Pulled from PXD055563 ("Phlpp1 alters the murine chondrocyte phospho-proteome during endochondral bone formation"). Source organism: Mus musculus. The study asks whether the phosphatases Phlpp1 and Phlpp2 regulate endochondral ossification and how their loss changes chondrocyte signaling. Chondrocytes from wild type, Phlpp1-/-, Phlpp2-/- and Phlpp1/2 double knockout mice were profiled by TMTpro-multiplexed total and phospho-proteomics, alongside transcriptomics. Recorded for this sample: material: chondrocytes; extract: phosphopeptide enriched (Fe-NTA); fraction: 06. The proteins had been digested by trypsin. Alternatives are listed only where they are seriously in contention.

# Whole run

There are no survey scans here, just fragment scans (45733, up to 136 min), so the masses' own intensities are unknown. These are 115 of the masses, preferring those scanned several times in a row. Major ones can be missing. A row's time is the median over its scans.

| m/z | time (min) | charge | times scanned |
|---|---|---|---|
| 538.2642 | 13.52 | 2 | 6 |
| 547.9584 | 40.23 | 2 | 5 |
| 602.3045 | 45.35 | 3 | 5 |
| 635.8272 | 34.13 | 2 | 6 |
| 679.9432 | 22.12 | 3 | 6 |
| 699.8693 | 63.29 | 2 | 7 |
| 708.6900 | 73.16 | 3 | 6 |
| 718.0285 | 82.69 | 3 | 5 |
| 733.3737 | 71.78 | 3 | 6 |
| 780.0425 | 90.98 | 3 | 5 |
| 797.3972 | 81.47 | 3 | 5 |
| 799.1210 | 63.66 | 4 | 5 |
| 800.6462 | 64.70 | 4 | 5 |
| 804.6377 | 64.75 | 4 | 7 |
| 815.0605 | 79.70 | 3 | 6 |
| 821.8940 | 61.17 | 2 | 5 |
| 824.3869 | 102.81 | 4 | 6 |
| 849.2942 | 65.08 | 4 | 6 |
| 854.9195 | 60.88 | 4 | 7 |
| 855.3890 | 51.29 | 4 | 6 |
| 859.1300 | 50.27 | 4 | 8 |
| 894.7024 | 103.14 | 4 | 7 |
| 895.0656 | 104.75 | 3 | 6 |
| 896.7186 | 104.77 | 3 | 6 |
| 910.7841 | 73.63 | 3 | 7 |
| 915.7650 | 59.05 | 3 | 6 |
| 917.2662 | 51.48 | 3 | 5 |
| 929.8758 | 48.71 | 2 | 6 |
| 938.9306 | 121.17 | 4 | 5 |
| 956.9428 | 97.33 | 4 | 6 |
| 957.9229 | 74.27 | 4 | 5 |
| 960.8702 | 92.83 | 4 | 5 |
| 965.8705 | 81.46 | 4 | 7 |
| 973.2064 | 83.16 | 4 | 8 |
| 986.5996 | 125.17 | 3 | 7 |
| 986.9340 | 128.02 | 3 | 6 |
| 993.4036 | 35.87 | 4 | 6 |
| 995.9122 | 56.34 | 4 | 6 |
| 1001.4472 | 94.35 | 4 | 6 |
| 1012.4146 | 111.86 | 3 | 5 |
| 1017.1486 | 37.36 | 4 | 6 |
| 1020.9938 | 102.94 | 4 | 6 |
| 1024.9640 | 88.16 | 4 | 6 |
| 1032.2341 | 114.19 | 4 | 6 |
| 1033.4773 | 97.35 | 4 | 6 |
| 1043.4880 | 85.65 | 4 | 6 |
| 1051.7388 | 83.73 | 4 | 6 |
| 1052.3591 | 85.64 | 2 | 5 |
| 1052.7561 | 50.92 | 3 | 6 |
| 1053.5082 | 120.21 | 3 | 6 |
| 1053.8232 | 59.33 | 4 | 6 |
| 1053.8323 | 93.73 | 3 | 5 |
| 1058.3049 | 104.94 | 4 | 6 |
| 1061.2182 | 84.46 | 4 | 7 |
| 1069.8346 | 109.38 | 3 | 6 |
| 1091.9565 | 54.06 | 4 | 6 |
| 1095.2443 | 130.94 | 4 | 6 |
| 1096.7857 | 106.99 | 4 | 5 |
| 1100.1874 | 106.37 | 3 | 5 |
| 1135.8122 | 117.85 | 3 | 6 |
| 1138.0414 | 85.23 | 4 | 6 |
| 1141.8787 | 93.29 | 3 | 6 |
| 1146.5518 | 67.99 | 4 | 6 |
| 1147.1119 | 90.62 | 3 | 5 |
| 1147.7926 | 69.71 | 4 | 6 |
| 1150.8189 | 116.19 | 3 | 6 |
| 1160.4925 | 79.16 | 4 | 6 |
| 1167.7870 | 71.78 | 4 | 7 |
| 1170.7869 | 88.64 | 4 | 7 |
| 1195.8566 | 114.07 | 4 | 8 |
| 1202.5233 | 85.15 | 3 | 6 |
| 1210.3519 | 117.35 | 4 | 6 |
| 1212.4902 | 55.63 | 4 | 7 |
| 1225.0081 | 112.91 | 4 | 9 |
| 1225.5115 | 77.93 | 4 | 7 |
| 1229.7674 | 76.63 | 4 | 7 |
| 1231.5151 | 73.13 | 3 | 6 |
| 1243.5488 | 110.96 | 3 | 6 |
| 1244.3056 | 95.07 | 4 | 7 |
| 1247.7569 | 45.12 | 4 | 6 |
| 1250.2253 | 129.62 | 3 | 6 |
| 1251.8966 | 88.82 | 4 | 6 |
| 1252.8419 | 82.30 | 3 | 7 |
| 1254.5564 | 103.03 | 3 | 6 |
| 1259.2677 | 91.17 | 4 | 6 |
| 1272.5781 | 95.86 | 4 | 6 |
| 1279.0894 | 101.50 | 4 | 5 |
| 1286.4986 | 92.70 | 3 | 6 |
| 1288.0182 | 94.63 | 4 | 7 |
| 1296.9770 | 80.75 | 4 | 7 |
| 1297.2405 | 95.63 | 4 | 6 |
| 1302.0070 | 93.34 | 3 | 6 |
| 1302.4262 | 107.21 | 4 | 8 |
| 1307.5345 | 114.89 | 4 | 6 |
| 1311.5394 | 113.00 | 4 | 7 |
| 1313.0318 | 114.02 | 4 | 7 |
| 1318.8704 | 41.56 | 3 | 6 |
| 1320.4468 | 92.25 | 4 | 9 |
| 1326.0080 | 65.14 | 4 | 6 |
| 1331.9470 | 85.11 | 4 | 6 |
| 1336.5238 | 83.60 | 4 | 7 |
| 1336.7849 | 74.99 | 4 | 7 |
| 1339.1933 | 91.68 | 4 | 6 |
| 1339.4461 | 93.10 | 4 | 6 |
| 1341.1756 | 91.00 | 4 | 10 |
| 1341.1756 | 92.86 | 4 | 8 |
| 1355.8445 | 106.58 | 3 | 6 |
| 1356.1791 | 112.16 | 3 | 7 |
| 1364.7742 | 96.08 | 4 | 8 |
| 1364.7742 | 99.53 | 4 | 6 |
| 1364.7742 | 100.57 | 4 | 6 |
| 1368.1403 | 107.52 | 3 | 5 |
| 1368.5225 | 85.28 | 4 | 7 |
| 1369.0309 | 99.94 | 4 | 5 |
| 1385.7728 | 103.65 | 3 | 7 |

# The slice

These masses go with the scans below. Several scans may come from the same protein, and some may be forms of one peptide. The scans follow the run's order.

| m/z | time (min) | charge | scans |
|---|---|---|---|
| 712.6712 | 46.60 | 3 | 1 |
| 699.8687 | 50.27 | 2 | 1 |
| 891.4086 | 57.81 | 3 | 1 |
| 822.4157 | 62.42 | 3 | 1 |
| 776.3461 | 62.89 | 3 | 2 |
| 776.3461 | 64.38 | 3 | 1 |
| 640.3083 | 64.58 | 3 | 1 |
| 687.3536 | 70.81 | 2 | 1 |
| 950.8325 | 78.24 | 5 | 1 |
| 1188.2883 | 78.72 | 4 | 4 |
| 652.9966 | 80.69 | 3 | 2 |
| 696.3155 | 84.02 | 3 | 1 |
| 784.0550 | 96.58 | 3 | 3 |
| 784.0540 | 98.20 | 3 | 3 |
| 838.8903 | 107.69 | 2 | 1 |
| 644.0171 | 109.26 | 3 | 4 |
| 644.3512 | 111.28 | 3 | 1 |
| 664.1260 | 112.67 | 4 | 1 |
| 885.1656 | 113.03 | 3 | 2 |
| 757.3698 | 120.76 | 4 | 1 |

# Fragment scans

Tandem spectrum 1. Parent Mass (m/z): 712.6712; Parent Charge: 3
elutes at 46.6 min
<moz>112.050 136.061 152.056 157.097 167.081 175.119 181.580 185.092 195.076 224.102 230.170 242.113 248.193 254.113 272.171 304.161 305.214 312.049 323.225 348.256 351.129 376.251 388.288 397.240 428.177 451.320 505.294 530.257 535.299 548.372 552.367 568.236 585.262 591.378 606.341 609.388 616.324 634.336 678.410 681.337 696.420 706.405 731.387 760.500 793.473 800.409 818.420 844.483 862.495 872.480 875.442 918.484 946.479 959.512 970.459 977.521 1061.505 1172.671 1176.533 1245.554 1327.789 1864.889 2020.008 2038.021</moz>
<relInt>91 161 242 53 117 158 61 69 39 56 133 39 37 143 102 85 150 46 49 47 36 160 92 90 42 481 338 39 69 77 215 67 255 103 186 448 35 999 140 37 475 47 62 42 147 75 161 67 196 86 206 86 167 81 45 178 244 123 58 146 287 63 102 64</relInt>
Identified fragments:
mz,ion
634.336,b3
451.320,y1
696.420,y4
609.388,y3
505.294,b2
1061.505,b8
552.367,y2
875.442,b6
862.495,y6-H3PO4
606.341,a3
977.521,y7-H3PO4
946.479,b7
818.420,b5
376.251,b1
305.214,tag ion
793.473,y5
1245.554,b10-H3PO4
678.410,y4-H2O
167.081,internal PS-H2O
591.378,y3-H2O
397.240,y5++
918.484,a7
800.409,b5-H2O
185.092,internal PS
731.387,b4
1176.533,b9
224.102,internal PSG-H2O
157.097,internal PS-CO
348.256,a1
428.177,internal PSGAD
242.113,internal PSG
616.324,b3-H2O
First choice: (tmtpro)-AEEPSGADDS(ph)PSGTK(tmtpro) (0.99)

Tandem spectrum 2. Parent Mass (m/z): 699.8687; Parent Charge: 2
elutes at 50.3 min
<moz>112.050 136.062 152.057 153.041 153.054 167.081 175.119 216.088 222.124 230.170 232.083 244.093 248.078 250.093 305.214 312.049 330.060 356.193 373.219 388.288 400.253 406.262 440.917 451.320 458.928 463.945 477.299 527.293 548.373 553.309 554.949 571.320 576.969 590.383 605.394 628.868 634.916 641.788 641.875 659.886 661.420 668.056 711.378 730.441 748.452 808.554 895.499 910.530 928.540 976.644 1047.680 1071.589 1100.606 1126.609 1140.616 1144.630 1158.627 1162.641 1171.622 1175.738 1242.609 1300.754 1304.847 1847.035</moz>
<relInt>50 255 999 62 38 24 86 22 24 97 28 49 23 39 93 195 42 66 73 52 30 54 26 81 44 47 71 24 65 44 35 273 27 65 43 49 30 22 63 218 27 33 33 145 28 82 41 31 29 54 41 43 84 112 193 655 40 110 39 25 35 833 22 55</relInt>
Identified fragments:
mz,ion
571.320,y5
730.441,b5-H3PO4
305.214,tag ion
175.119,y1
373.219,y3
477.299,b2
356.193,y3-NH3
590.383,b3
406.262,b1
553.309,y5-H2O
895.499,y9-H3PO4
711.378,y7-H3PO4
928.540,b7-H3PO4
661.420,b4
First choice: (tmtpro)-TALAS(ph)PTPTR (0.95)

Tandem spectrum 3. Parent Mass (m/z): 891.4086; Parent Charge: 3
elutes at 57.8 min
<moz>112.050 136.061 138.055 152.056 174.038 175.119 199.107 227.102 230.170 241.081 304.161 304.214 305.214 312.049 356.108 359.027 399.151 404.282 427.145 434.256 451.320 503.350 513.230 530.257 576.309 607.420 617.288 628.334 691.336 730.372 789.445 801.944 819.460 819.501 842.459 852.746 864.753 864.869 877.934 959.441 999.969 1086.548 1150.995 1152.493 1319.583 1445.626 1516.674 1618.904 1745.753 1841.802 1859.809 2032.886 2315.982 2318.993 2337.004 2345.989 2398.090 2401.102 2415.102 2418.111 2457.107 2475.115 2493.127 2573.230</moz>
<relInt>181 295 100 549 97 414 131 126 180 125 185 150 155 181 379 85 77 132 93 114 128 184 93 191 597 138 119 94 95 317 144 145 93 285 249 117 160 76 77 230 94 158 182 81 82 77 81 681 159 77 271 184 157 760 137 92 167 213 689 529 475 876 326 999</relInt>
Identified fragments:
mz,ion
576.309,y6
175.119,y1
1859.809,y20-H3PO4
503.350,b2
305.214,tag ion
2337.004,b21-NH3
404.282,b1
691.336,y7
999.969,b18-H3PO4++
628.334,b9-H3PO4++
1319.583,y15
877.934,b16-H3PO4++
1445.626,y17-H3PO4
First choice: (tmtpro)-VVPDREEGS(ph)GGGGGVDEDGSLGSR (0.90)

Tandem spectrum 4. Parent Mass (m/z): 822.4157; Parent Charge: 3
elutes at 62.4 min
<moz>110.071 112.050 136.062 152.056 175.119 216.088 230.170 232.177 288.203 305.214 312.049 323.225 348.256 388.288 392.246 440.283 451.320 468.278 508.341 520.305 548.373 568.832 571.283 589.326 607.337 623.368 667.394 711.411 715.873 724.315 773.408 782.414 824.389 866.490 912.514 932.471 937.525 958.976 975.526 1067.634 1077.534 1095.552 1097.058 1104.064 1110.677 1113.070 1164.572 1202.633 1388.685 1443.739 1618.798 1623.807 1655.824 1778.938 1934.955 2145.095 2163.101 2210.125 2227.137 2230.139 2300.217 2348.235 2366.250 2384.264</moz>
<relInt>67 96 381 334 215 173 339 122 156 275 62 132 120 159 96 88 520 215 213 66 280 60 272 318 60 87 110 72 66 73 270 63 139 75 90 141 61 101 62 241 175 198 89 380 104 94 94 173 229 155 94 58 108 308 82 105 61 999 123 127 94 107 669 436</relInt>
Identified fragments:
mz,ion
451.320,y1
589.326,b3-H3PO4
1778.938,y14
305.214,tag ion
667.394,y3
958.976,b16-H3PO4++
392.246,b1
866.490,y5
520.305,b2
715.873,b11-H3PO4++
937.525,y6
First choice: (tmtpro)-SQS(ph)PLRGGMTEAAQTDK(tmtpro) (0.45); alternatively (tmtpro)-SQSPLRGGMT(ph)EAAQTDK(tmtpro) (0.45)
The fragments leave the site open.

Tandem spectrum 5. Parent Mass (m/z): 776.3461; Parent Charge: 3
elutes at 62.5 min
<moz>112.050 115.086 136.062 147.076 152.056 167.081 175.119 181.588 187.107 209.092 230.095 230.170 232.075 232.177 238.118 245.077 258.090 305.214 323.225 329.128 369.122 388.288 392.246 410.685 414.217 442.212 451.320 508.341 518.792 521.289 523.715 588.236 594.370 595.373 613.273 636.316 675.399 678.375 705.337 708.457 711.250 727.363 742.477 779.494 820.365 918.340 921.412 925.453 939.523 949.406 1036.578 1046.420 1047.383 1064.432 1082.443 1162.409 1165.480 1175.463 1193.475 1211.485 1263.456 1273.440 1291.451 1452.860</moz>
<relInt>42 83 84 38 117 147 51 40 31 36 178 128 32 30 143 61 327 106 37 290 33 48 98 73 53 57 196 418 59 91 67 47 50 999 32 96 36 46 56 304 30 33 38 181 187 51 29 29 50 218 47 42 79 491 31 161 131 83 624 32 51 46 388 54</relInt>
Identified fragments:
mz,ion
595.373,y3
1193.475,b8-H3PO4
1064.432,b7-H3PO4
508.341,y2
1291.451,b8
258.090,internal PC(cam)
708.457,y4
329.128,internal PC(cam)A
949.406,b6-H3PO4
451.320,y1
820.365,b5-H3PO4
779.494,y5
230.095,internal PC(cam)-CO
1162.409,b7
305.214,tag ion
392.246,b1
636.316,b3
521.289,b2
1047.383,b6
245.077,internal ED
518.792,y7++
442.212,internal PC(cam)AI
918.340,b5
1263.456,a8
939.523,y6
1036.578,y7
1273.440,b8-H2O
232.075,internal C(cam)A
First choice: (tmtpro)-SEDS(ph)DEDEPC(cam)AISGK(tmtpro) (0.99)

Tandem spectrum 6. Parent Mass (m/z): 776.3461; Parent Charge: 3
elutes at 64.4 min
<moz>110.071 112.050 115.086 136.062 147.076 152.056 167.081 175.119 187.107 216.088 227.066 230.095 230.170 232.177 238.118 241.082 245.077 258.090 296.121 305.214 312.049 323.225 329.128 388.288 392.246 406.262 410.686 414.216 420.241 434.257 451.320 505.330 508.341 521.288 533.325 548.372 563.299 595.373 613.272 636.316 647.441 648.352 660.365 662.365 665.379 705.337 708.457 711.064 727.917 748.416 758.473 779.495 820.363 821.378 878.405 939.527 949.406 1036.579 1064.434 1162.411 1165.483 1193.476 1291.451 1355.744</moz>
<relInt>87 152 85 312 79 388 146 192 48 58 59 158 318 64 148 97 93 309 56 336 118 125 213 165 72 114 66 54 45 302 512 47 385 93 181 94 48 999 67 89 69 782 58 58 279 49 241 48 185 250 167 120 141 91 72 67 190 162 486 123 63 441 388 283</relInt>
The same precursor as scan 5, but 2 min later. Shared peaks include scan 5's b8, y1, y2, y3, y4, y5, y6 and y7.
Identified fragments:
mz,ion
595.373,y3
451.320,y1
1064.434,b7-H3PO4
1193.476,b8-H3PO4
1291.451,b8
508.341,y2
305.214,tag ion
708.457,y4
329.128,internal PC(cam)A
949.406,b6-H3PO4
1036.579,y7
820.363,b5-H3PO4
1162.411,b7
779.495,y5
521.288,b2
636.316,b3
392.246,b1
939.527,y6
First choice: (tmtpro)-SEDS(ph)DEDEPC(cam)AISGK(tmtpro) (0.99)

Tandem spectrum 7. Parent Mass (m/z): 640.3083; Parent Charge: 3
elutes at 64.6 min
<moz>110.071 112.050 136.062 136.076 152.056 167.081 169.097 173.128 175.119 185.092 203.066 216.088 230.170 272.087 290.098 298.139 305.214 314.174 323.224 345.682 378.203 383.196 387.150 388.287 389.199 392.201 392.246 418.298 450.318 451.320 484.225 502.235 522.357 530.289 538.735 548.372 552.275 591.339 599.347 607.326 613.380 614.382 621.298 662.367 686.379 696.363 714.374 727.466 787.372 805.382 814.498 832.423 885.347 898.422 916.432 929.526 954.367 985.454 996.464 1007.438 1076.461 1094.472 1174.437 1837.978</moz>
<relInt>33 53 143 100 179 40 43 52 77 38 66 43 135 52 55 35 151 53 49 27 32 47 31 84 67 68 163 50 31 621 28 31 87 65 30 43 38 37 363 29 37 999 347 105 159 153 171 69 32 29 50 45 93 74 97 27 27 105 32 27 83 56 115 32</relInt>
Identified fragments:
mz,ion
614.382,y2
451.320,y1
621.298,b3-H3PO4
392.246,b1
305.214,tag ion
1174.437,b8-H2O
136.076,imm. Y
885.347,b5-H2O
727.466,y3
203.066,internal SD
1094.472,b8-H3PO4
290.098,internal SSD
272.087,internal SSD-H2O
814.498,y4
167.081,internal PS-H2O
185.092,internal PS
552.275,b2
387.150,internal PSSD
805.382,b5-H3PO4
1007.438,b7-H3PO4
929.526,y5
First choice: (tmtpro)-SC(cam)S(ph)PSSDSIYK(tmtpro) (0.98)

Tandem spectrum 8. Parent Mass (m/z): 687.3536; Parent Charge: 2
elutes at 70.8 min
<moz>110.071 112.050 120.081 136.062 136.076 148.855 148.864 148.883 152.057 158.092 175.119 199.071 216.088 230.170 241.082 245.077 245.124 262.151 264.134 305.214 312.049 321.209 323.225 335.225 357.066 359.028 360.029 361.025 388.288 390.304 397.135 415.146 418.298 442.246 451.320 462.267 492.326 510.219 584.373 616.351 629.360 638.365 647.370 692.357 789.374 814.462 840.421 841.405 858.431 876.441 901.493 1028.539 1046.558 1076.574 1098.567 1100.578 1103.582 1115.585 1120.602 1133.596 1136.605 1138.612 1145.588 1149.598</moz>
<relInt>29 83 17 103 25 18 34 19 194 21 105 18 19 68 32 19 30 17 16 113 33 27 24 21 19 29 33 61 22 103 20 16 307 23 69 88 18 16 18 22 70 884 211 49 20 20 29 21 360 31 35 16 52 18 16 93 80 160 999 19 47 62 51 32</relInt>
Identified fragments:
mz,ion
638.365,parent-H3PO4++
858.431,y8-H3PO4
418.298,b1
305.214,tag ion
175.119,y1
390.304,a1
462.267,y4
692.357,y6
901.493,b6-H3PO4
245.124,y2-NH3
158.092,y1-NH3
814.462,b5-H3PO4
584.373,b3-H3PO4
262.151,y2
First choice: (tmtpro)-LPS(ph)TESLSR (0.98)

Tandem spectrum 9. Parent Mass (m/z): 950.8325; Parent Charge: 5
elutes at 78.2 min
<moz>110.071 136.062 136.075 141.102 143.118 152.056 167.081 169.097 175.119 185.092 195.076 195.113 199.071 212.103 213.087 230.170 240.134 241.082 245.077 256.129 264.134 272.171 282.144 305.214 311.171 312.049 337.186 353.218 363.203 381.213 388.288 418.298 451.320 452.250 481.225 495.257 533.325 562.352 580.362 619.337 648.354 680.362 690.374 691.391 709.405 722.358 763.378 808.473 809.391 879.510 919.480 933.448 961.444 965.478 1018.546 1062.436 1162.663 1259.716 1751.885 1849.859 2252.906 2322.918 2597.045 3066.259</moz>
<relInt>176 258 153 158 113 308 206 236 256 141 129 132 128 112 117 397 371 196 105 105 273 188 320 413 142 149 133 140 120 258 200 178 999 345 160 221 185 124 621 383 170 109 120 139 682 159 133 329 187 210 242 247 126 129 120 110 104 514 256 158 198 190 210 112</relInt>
Identified fragments:
mz,ion
451.320,y1
709.405,y3
580.362,y2
1259.716,y9
305.214,tag ion
240.134,internal PAA
452.250,internal PPSVA
808.473,y4
282.144,internal PSP
264.134,internal PSP-H2O
381.213,internal PPSV
495.257,internal PSPAAA
879.510,y5
2252.906,b16-H3PO4
533.325,b2
418.298,b1
648.354,b3
311.171,internal PAAA
691.391,y3-H2O
763.378,b4
337.186,internal AAPP
961.444,b6-H3PO4
562.352,y2-H2O
1062.436,b15-H3PO4++
256.129,internal SPA
1162.663,y8
First choice: (tmtpro)-LDDDS(ph)EEDEESREC(cam)QESTSSVANPSPAAAPPSVAVEEK(tmtpro) (0.90)

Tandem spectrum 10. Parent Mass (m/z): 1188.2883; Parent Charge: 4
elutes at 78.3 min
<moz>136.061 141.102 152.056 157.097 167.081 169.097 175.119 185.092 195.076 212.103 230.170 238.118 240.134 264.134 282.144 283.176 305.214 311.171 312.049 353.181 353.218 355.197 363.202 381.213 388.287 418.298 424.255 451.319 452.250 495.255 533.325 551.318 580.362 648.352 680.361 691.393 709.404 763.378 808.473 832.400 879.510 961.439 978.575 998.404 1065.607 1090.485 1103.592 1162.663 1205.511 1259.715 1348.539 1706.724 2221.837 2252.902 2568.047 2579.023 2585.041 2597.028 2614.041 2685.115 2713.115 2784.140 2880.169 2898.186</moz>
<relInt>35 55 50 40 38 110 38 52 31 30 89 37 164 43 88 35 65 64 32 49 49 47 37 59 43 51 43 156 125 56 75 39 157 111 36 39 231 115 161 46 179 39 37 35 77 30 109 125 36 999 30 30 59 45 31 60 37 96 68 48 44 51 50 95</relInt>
The same neutral mass as scan 9, at another charge and at about the same time. Shared peaks include that scan's b4, y1, y2, y3, y4, y5, y8 and y9.
Identified fragments:
mz,ion
1259.715,y9
709.404,y3
879.510,y5
240.134,internal PAA
808.473,y4
580.362,y2
451.319,y1
452.250,internal PPSVA
1162.663,y8
763.378,b4
648.352,b3
169.097,internal PA
282.144,internal PSP
1065.607,y7
533.325,b2
305.214,tag ion
311.171,internal PAAA
381.213,internal PPSV
2221.837,b15
495.255,internal PSPAAA
141.102,internal PA-CO
185.092,internal PS
418.298,b1
353.181,internal PSPA
355.197,internal PSVA
832.400,b5-H3PO4
2252.902,b16-H3PO4
264.134,internal PSP-H2O
157.097,internal PS-CO
961.439,b6-H3PO4
551.318,internal PPSVAV
691.393,y3-H2O
167.081,internal PS-H2O
978.575,y6
1205.511,b8-H3PO4
998.404,b14-H3PO4++
1090.485,b7-H3PO4
1706.724,b12-H3PO4
212.103,internal NP
First choice: (tmtpro)-LDDDS(ph)EEDEESREC(cam)QESTSSVANPSPAAAPPSVAVEEK(tmtpro) (0.98)

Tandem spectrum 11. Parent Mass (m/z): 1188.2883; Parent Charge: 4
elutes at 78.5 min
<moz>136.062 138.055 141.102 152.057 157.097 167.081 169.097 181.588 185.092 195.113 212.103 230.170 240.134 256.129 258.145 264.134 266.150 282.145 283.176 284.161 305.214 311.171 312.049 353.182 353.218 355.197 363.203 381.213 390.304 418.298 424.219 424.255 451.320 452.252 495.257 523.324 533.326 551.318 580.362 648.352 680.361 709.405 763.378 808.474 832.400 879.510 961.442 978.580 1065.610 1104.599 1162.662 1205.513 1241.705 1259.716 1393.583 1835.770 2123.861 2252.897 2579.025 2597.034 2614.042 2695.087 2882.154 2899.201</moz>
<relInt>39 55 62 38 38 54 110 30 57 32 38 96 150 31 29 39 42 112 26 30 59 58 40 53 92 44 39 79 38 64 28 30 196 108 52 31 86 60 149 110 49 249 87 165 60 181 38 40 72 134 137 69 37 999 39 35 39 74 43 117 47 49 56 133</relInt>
Same precursor as scan 10 and at about the same time. Recurring here: that scan's y2, y3, y4, y5, y6, y7, y8 and y9.
Identified fragments:
mz,ion
1259.716,y9
709.405,y3
451.320,y1
879.510,y5
808.474,y4
240.134,internal PAA
580.362,y2
1162.662,y8
2899.201,b23-H3PO4
282.145,internal PSP
169.097,internal PA
648.352,b3
452.252,internal PPSVA
763.378,b4
533.326,b2
381.213,internal PPSV
2252.897,b16-H3PO4
1065.610,y7
1205.513,b8-H3PO4
418.298,b1
141.102,internal PA-CO
832.400,b5-H3PO4
551.318,internal PPSVAV
305.214,tag ion
311.171,internal PAAA
185.092,internal PS
167.081,internal PS-H2O
353.182,internal PSPA
495.257,internal PSPAAA
355.197,internal PSVA
266.150,internal APP
978.580,y6
264.134,internal PSP-H2O
2123.861,b15-H3PO4
390.304,a1
157.097,internal PS-CO
961.442,b6-H3PO4
212.103,internal NP
1241.705,y9-H2O
1835.770,b13-H3PO4
195.113,internal PP
256.129,internal SPA
284.161,internal PSV
258.145,internal SVA
424.219,internal PSPAA
First choice: (tmtpro)-LDDDS(ph)EEDEESREC(cam)QESTSSVANPSPAAAPPSVAVEEK(tmtpro) (0.95)

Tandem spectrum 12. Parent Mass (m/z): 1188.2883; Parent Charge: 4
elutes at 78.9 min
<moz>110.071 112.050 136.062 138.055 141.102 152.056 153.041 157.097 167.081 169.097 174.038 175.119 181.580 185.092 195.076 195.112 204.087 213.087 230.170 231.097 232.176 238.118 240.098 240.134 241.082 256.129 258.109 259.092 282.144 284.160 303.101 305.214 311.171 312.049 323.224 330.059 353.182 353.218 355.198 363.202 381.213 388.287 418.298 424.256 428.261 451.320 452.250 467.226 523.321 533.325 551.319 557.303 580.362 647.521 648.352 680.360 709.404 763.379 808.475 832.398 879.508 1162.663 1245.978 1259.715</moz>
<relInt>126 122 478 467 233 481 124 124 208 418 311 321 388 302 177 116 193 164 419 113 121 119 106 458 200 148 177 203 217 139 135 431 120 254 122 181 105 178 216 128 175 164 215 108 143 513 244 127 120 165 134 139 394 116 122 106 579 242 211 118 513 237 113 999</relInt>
Same precursor as scan 10. The peaks in common include that scan's b4, y1, y2, y3, y4, y5, y8 and y9.
Identified fragments:
mz,ion
1259.715,y9
709.404,y3
451.320,y1
879.508,y5
240.134,internal PAA
305.214,tag ion
580.362,y2
452.250,internal PPSVA
763.379,b4
1162.663,y8
282.144,internal PSP
355.198,internal PSVA
418.298,b1
808.475,y4
381.213,internal PPSV
533.325,b2
256.129,internal SPA
284.160,internal PSV
551.319,internal PPSVAV
648.352,b3
311.171,internal PAAA
238.118,internal SPA-H2O
832.398,b5-H3PO4
353.182,internal PSPA
First choice: (tmtpro)-LDDDS(ph)EEDEESREC(cam)QESTSSVANPSPAAAPPSVAVEEK(tmtpro) (0.60); alternatively (tmtpro)-LDDDSEEDEESREC(cam)QESTSSVANPS(ph)PAAAPPSVAVEEK(tmtpro) (0.15)
The fragments leave the site open.

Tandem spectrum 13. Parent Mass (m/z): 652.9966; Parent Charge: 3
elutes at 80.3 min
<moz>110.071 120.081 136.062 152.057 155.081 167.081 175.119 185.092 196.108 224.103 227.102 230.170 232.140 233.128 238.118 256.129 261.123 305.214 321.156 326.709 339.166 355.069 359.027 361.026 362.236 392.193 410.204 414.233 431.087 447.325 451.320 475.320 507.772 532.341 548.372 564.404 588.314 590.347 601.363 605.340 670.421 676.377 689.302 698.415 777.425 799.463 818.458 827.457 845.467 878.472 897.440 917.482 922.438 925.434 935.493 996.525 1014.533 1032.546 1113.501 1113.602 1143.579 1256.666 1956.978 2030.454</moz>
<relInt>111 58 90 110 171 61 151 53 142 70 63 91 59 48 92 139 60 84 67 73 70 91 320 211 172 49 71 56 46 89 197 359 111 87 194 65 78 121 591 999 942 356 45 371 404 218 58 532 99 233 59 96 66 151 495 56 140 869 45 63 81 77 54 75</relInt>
Identified fragments:
mz,ion
605.340,y5
1032.546,y10
601.363,b4-H3PO4
827.457,b6-H3PO4
935.493,y9
777.425,y7
698.415,b5-H3PO4
475.320,b2
676.377,y6
878.472,y8
362.236,b1
155.081,internal PG
175.119,y1
925.434,b6
1014.533,y10-H2O
256.129,internal PGT
507.772,y10-H2O++
917.482,y9-H2O
238.118,internal PGT-H2O
447.325,a2
532.341,b3
305.214,tag ion
1143.579,y11-H2O
588.314,y5-NH3
227.102,internal PE
261.123,internal PY
232.140,y2
897.440,a6
1956.978,parent
233.128,internal PY-CO
First choice: (tmtpro)-GLGS(ph)PEPGTTAPYLGR (0.99)

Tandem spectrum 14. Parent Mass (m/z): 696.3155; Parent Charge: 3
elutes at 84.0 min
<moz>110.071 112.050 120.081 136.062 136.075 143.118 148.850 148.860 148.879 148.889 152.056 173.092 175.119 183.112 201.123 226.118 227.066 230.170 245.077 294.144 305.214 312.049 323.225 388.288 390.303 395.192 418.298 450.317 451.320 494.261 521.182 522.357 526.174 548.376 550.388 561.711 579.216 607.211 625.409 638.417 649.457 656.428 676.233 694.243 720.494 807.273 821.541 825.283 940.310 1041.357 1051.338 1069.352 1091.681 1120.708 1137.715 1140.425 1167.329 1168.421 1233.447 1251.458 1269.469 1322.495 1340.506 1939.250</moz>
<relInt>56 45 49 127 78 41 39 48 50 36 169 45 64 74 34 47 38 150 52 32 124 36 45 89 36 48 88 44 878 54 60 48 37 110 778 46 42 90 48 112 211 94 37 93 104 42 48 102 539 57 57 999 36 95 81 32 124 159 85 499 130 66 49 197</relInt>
Identified fragments:
mz,ion
1069.352,b9-H3PO4
451.320,y1
550.388,y2
940.310,b8-H3PO4
649.457,y3
1168.421,b10-H3PO4
1269.469,b11-H3PO4
305.214,tag ion
1167.329,b9
720.494,y4
825.283,b7-H3PO4
694.243,b6-H3PO4
607.211,b5-H2O
183.112,internal VT-H2O
110.071,imm. H
245.077,b2
1340.506,b12-H3PO4
821.541,y5
173.092,internal TA
227.066,b2-H2O
201.123,internal VT
First choice: (ac)-SDQDHS(ph)MDEVTAVVK(tmtpro) (0.85); alternatively (ac)-S(ph)DQDHSMDEVTAVVK(tmtpro) (0.15)
The fragments leave the site open.

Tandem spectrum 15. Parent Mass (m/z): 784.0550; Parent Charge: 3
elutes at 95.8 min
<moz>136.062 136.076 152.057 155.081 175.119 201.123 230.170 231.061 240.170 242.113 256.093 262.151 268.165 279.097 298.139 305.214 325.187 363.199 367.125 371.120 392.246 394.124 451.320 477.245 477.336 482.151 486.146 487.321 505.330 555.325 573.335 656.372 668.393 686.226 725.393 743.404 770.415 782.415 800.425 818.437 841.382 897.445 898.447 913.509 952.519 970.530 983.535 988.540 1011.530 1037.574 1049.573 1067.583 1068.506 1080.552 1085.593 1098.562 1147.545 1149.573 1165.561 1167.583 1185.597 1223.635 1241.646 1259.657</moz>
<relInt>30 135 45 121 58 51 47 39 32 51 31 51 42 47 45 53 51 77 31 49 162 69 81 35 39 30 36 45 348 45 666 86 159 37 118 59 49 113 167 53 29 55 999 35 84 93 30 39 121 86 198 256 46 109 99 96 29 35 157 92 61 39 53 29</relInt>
Identified fragments:
mz,ion
898.447,b5
573.335,y5
505.330,b2
1067.583,y11-H3PO4
800.425,y8-H3PO4
392.246,b1
668.393,b3
1165.561,y11
136.076,imm. Y
1011.530,b6
155.081,internal PG
1080.552,b7-H2O
1098.562,b7
970.530,y10-H3PO4
1167.583,b8-H2O
656.372,y6-H3PO4
363.199,y3
394.124,internal YDD
1185.597,b8
743.404,y7-H3PO4
175.119,y1
1241.646,y13-H3PO4
305.214,tag ion
262.151,y2
242.113,internal SPG
201.123,internal IS
325.187,internal PGLG
279.097,internal YD
1068.506,y10
487.321,b2-H2O
555.325,y5-H2O
268.165,internal PGL
477.336,a2
231.061,internal DD
913.509,y9-H3PO4
983.535,a6
1147.545,y11-H2O
841.382,y7
First choice: (tmtpro)-SIYDDISSPGLGST(ph)PLTSR (0.90); alternatively (tmtpro)-SIYDDISSPGLGS(ph)TPLTSR (0.05)
The fragments leave the site open.

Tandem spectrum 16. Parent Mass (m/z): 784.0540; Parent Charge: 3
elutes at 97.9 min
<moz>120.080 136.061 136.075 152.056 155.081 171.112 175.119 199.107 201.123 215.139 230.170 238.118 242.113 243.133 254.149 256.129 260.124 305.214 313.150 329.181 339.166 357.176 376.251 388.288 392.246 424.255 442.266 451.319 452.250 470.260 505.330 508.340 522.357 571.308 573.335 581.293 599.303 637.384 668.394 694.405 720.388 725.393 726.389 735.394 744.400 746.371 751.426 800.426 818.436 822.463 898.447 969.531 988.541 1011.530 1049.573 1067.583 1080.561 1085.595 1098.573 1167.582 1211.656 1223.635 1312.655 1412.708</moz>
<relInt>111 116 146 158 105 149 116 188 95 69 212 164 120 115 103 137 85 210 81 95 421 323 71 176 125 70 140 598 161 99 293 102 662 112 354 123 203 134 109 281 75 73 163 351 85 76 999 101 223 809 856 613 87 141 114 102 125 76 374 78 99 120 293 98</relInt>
Same precursor as scan 15, but 2 min later. A modification may sit on another residue here, which would move the fragments between the two sites. Recurring here: that scan's b1, b2, b3, b5, b6, y1 and y5.
Identified fragments:
mz,ion
898.447,b5
573.335,y5
505.330,b2
818.436,y8
305.214,tag ion
136.075,imm. Y
1011.530,b6
392.246,b1
1080.561,b7-H2O
175.119,y1
668.394,b3
1067.583,y11-H2O
800.426,y8-H2O
329.181,y6-NH3++
988.541,y10
1167.582,b8-H3PO4
1085.595,y11
First choice: (tmtpro)-SIYDDISS(ph)PGLGSTPLTSR (0.85); alternatively (tmtpro)-SIYDDIS(ph)SPGLGSTPLTSR (0.15)
The fragments leave the site open.

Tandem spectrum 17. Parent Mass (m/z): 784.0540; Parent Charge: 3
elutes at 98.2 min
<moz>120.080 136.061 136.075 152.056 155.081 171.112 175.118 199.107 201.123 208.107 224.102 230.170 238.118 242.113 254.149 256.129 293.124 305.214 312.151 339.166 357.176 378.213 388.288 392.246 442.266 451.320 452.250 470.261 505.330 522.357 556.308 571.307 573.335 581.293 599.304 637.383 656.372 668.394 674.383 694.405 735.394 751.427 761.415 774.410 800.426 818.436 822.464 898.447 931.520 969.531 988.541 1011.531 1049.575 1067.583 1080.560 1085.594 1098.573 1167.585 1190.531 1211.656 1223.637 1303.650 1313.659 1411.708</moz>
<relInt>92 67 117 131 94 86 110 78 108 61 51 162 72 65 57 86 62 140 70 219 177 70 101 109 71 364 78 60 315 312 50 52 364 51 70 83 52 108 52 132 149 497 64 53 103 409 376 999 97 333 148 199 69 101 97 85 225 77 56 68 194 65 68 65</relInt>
The same precursor as scan 16 and at about the same time. The peaks in common include scan 16's b3, b5, b6, y1, y5, y8, y10 and y11.
Identified fragments:
mz,ion
898.447,b5
818.436,y8
573.335,y5
505.330,b2
1098.573,b7
1011.531,b6
988.541,y10
305.214,tag ion
136.075,imm. Y
175.118,y1
392.246,b1
668.394,b3
201.123,internal IS
800.426,y8-H2O
1067.583,y11-H2O
931.520,y9
1080.560,b7-H2O
155.081,internal PG
171.112,internal GL
1085.594,y11
199.107,internal TP
1167.585,b8-H3PO4
761.415,y7
656.372,y6-H2O
674.383,y6
556.308,y5-NH3
First choice: (tmtpro)-SIYDDISS(ph)PGLGSTPLTSR (0.95)

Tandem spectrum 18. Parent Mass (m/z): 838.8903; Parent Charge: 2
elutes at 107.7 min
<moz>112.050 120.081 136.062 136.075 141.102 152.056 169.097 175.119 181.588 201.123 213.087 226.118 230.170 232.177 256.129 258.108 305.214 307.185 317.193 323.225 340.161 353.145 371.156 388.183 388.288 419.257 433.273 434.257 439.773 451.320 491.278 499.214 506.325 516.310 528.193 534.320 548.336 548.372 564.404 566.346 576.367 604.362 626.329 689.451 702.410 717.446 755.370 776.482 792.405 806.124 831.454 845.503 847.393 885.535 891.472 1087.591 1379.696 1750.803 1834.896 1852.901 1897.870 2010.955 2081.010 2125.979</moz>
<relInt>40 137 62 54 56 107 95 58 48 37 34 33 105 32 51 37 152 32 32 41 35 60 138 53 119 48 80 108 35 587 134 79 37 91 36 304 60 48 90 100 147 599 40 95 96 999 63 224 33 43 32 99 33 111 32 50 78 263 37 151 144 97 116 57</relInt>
Identified fragments: none made
First choice: no confident match

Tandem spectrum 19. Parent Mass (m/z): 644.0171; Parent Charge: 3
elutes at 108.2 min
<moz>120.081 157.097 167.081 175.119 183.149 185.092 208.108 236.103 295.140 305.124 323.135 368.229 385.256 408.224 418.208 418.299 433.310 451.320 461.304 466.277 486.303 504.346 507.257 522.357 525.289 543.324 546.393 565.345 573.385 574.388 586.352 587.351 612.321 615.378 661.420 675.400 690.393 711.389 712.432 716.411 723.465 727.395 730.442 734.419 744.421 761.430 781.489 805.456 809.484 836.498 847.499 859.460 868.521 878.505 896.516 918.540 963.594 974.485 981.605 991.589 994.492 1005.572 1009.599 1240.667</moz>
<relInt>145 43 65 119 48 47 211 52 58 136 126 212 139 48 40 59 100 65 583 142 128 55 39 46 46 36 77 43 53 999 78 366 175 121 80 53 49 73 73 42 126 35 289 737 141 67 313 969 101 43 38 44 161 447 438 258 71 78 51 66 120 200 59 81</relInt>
Identified fragments:
mz,ion
574.388,b3
805.456,y7
734.419,y6
461.304,b2
587.351,y5
730.442,b5-H3PO4
918.540,y8
368.229,y3-NH3
1005.572,y9
120.081,imm. F
385.256,y3
486.303,y4
994.492,b7-H2O
175.119,y1
433.310,a2
661.420,b4
546.393,a3
167.081,internal PS-H2O
185.092,internal PS
157.097,internal PS-CO
716.411,y6-H2O
First choice: (tmtpro)-GVLSS(ph)PSLAFTTPIR (0.98)

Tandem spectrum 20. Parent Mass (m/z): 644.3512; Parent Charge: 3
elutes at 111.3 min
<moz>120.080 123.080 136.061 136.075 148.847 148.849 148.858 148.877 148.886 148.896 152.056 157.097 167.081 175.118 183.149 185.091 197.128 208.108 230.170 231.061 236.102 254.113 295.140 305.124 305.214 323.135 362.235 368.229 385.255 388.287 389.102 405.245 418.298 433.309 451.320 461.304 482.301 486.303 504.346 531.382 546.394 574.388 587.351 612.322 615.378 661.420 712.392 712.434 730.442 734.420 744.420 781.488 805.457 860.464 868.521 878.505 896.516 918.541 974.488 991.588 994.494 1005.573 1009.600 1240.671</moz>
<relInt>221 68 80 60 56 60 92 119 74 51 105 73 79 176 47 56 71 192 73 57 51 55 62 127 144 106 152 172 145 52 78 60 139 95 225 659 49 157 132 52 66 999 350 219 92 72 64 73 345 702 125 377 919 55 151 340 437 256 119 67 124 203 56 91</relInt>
Identified fragments:
mz,ion
574.388,b3
805.457,y7
734.420,y6
461.304,b2
587.351,y5
730.442,b5-H3PO4
918.541,y8
120.080,imm. F
1005.573,y9
175.118,y1
368.229,y3-NH3
486.303,y4
362.235,b1
385.255,y3
305.214,tag ion
994.494,b7-H2O
433.309,a2
167.081,internal PS-H2O
157.097,internal PS-CO
661.420,b4
546.394,a3
185.091,internal PS
First choice: (tmtpro)-GVLSS(ph)PSLAFTTPIR via the M+1 peak (0.98)

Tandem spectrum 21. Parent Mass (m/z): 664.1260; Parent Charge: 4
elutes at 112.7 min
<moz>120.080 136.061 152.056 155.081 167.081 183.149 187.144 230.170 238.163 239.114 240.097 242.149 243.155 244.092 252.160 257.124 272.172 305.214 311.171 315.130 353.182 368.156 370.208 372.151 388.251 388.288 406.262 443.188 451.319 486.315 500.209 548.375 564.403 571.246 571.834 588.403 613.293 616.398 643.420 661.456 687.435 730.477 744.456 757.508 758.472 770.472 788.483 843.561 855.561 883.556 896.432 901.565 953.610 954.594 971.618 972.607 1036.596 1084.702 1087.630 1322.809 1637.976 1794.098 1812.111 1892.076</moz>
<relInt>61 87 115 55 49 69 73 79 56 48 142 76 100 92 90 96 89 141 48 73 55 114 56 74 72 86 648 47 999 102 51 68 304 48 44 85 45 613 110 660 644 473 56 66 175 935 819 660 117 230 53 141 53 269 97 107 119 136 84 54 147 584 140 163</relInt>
Identified fragments:
mz,ion
451.319,y1
770.472,b5-H2O
788.483,b5
661.456,y3
843.561,y5-H3PO4
406.262,b1
687.435,b4
616.398,b3
730.477,y4-H3PO4
564.403,y2
954.594,b7-H2O
883.556,b6-H2O
305.214,tag ion
901.565,b6
1084.702,y7-H3PO4
972.607,b7
486.315,y6-H3PO4++
971.618,y6-H3PO4
257.124,internal QQ
244.092,internal DQ
588.403,a3
1087.630,b8
242.149,internal QL
372.151,internal DQQ
315.130,internal ADQ
370.208,internal QQL
500.209,internal DQQQ
443.188,internal ADQQ
First choice: (tmtpro)-TPLATIADQQQLQLS(ph)PLK(tmtpro) (0.99)

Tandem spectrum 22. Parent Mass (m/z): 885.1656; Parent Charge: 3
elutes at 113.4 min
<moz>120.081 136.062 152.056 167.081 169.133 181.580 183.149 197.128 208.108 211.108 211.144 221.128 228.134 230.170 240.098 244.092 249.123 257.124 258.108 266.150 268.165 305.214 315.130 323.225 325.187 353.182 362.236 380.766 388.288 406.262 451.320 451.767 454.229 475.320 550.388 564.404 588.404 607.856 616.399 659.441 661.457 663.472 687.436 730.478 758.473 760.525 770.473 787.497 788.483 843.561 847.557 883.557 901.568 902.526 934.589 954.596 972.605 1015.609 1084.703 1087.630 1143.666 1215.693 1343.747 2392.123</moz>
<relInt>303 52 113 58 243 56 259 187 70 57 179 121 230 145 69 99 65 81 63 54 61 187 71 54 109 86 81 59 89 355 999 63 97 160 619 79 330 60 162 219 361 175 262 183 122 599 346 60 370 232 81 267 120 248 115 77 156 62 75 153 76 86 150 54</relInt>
Same neutral mass as scan 21, at another charge. Recurring here: that scan's b4, b5, b6, b7, b8, y1, y2 and y3.
Identified fragments:
mz,ion
451.320,y1
788.483,b5
661.457,y3
406.262,b1
770.473,b5-H2O
588.404,a3
883.557,b6-H2O
687.436,b4
183.149,internal PL-CO
843.561,y5-H3PO4
659.441,a4
305.214,tag ion
730.478,y4-H3PO4
211.144,internal PL
616.399,b3
475.320,a2
972.605,b7
1087.630,b8
1343.747,b10
901.568,b6
244.092,internal DQ
1215.693,b9
257.124,internal QQ
564.404,y2
954.596,b7-H2O
1084.703,y7-H3PO4
315.130,internal ADQ
First choice: (tmtpro)-TPLATIADQQQLQLS(ph)PLK(tmtpro) (0.99)

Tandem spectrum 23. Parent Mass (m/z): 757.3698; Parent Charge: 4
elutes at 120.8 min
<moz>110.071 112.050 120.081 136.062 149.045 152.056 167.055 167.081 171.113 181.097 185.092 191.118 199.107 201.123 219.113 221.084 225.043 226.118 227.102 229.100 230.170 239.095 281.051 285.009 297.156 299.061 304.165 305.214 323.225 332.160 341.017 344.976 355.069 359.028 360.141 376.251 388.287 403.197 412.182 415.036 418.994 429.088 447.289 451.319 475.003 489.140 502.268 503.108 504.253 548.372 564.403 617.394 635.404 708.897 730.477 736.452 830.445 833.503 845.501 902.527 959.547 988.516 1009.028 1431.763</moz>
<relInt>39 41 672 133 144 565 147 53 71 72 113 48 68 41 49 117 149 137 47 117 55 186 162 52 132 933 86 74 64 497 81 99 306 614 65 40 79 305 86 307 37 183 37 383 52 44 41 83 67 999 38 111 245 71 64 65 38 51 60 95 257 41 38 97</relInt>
Identified fragments:
mz,ion
548.372,y2
120.081,imm. F
332.160,b3
451.319,y1
403.197,b4
959.547,y7-H3PO4
635.404,y3
297.156,internal PQA
185.092,b2
617.394,y3-H2O
1431.763,y11-H3PO4
902.527,y6-H3PO4
412.182,internal DPQA
304.165,a3
305.214,tag ion
736.452,y4
360.141,internal PMM
167.081,b2-H2O
833.503,y5
502.268,b5
First choice: (ac)-AAFAVDPQAPTLGSEPMMLGS(ph)PTSPK(tmtpro) (0.90)

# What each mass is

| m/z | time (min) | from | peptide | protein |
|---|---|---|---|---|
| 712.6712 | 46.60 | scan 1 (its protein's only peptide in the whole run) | (tmtpro)-AEEPSGADDS(ph)PSGTK(tmtpro) | Zc3h11a (rests on one peptide) |
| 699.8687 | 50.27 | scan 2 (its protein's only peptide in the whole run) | (tmtpro)-TALAS(ph)PTPTR | Smtn (rests on one peptide) |
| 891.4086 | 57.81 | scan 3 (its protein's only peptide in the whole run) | (tmtpro)-VVPDREEGS(ph)GGGGGVDEDGSLGSR | Smad6 (rests on one peptide) |
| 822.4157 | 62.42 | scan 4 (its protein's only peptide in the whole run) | (tmtpro)-SQS(ph)PLRGGMTEAAQTDK(tmtpro) (site uncertain) | Bag3 (rests on one peptide) |
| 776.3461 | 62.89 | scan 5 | (tmtpro)-SEDS(ph)DEDEPC(cam)AISGK(tmtpro) | Dlc1 |
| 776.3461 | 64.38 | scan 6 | (tmtpro)-SEDS(ph)DEDEPC(cam)AISGK(tmtpro) | Dlc1 |
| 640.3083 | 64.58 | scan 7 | (tmtpro)-SC(cam)S(ph)PSSDSIYK(tmtpro) | Efs |
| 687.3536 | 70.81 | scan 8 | (tmtpro)-LPS(ph)TESLSR | Efs |
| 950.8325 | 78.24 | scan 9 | (tmtpro)-LDDDS(ph)EEDEESREC(cam)QESTSSVANPSPAAAPPSVAVEEK(tmtpro) | Sfswap |
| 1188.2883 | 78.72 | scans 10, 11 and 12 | (tmtpro)-LDDDS(ph)EEDEESREC(cam)QESTSSVANPSPAAAPPSVAVEEK(tmtpro) | Sfswap |
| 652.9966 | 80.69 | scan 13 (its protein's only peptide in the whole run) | (tmtpro)-GLGS(ph)PEPGTTAPYLGR | Zdhhc5 (rests on one peptide) |
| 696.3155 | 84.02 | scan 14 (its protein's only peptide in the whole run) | (ac)-SDQDHS(ph)MDEVTAVVK(tmtpro) (site uncertain) | Sp1 (rests on one peptide) |
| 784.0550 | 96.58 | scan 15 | (tmtpro)-SIYDDISSPGLGST(ph)PLTSR (site uncertain) | Nup35 |
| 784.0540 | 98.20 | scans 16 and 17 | (tmtpro)-SIYDDISS(ph)PGLGSTPLTSR | Nup35 |
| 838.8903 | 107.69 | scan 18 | unlabelled | - |
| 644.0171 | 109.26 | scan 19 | (tmtpro)-GVLSS(ph)PSLAFTTPIR | Nup35 |
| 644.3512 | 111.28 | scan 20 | (tmtpro)-GVLSS(ph)PSLAFTTPIR via the M+1 peak | Nup35 |
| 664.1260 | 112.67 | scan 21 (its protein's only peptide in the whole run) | (tmtpro)-TPLATIADQQQLQLS(ph)PLK(tmtpro) | Rrm2 (rests on one peptide) |
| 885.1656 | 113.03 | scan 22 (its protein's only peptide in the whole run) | (tmtpro)-TPLATIADQQQLQLS(ph)PLK(tmtpro) | Rrm2 (rests on one peptide) |
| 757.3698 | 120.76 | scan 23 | (ac)-AAFAVDPQAPTLGSEPMMLGS(ph)PTSPK(tmtpro) | Nup35 |

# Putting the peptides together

- Scans 7 and 8: 2 peptides of Embryonal Fyn-associated substrate (Efs, Q64355). These scans cover residues 119-129 and 295-303 of its 560 residues.
- Scans 15, 16, 17, 19, 20 and 23: 3 peptides of Nucleoporin NUP35 (Nup35, Q8R4R6). These scans cover residues 2-27, 93-111 and 254-268 of its 325 residues.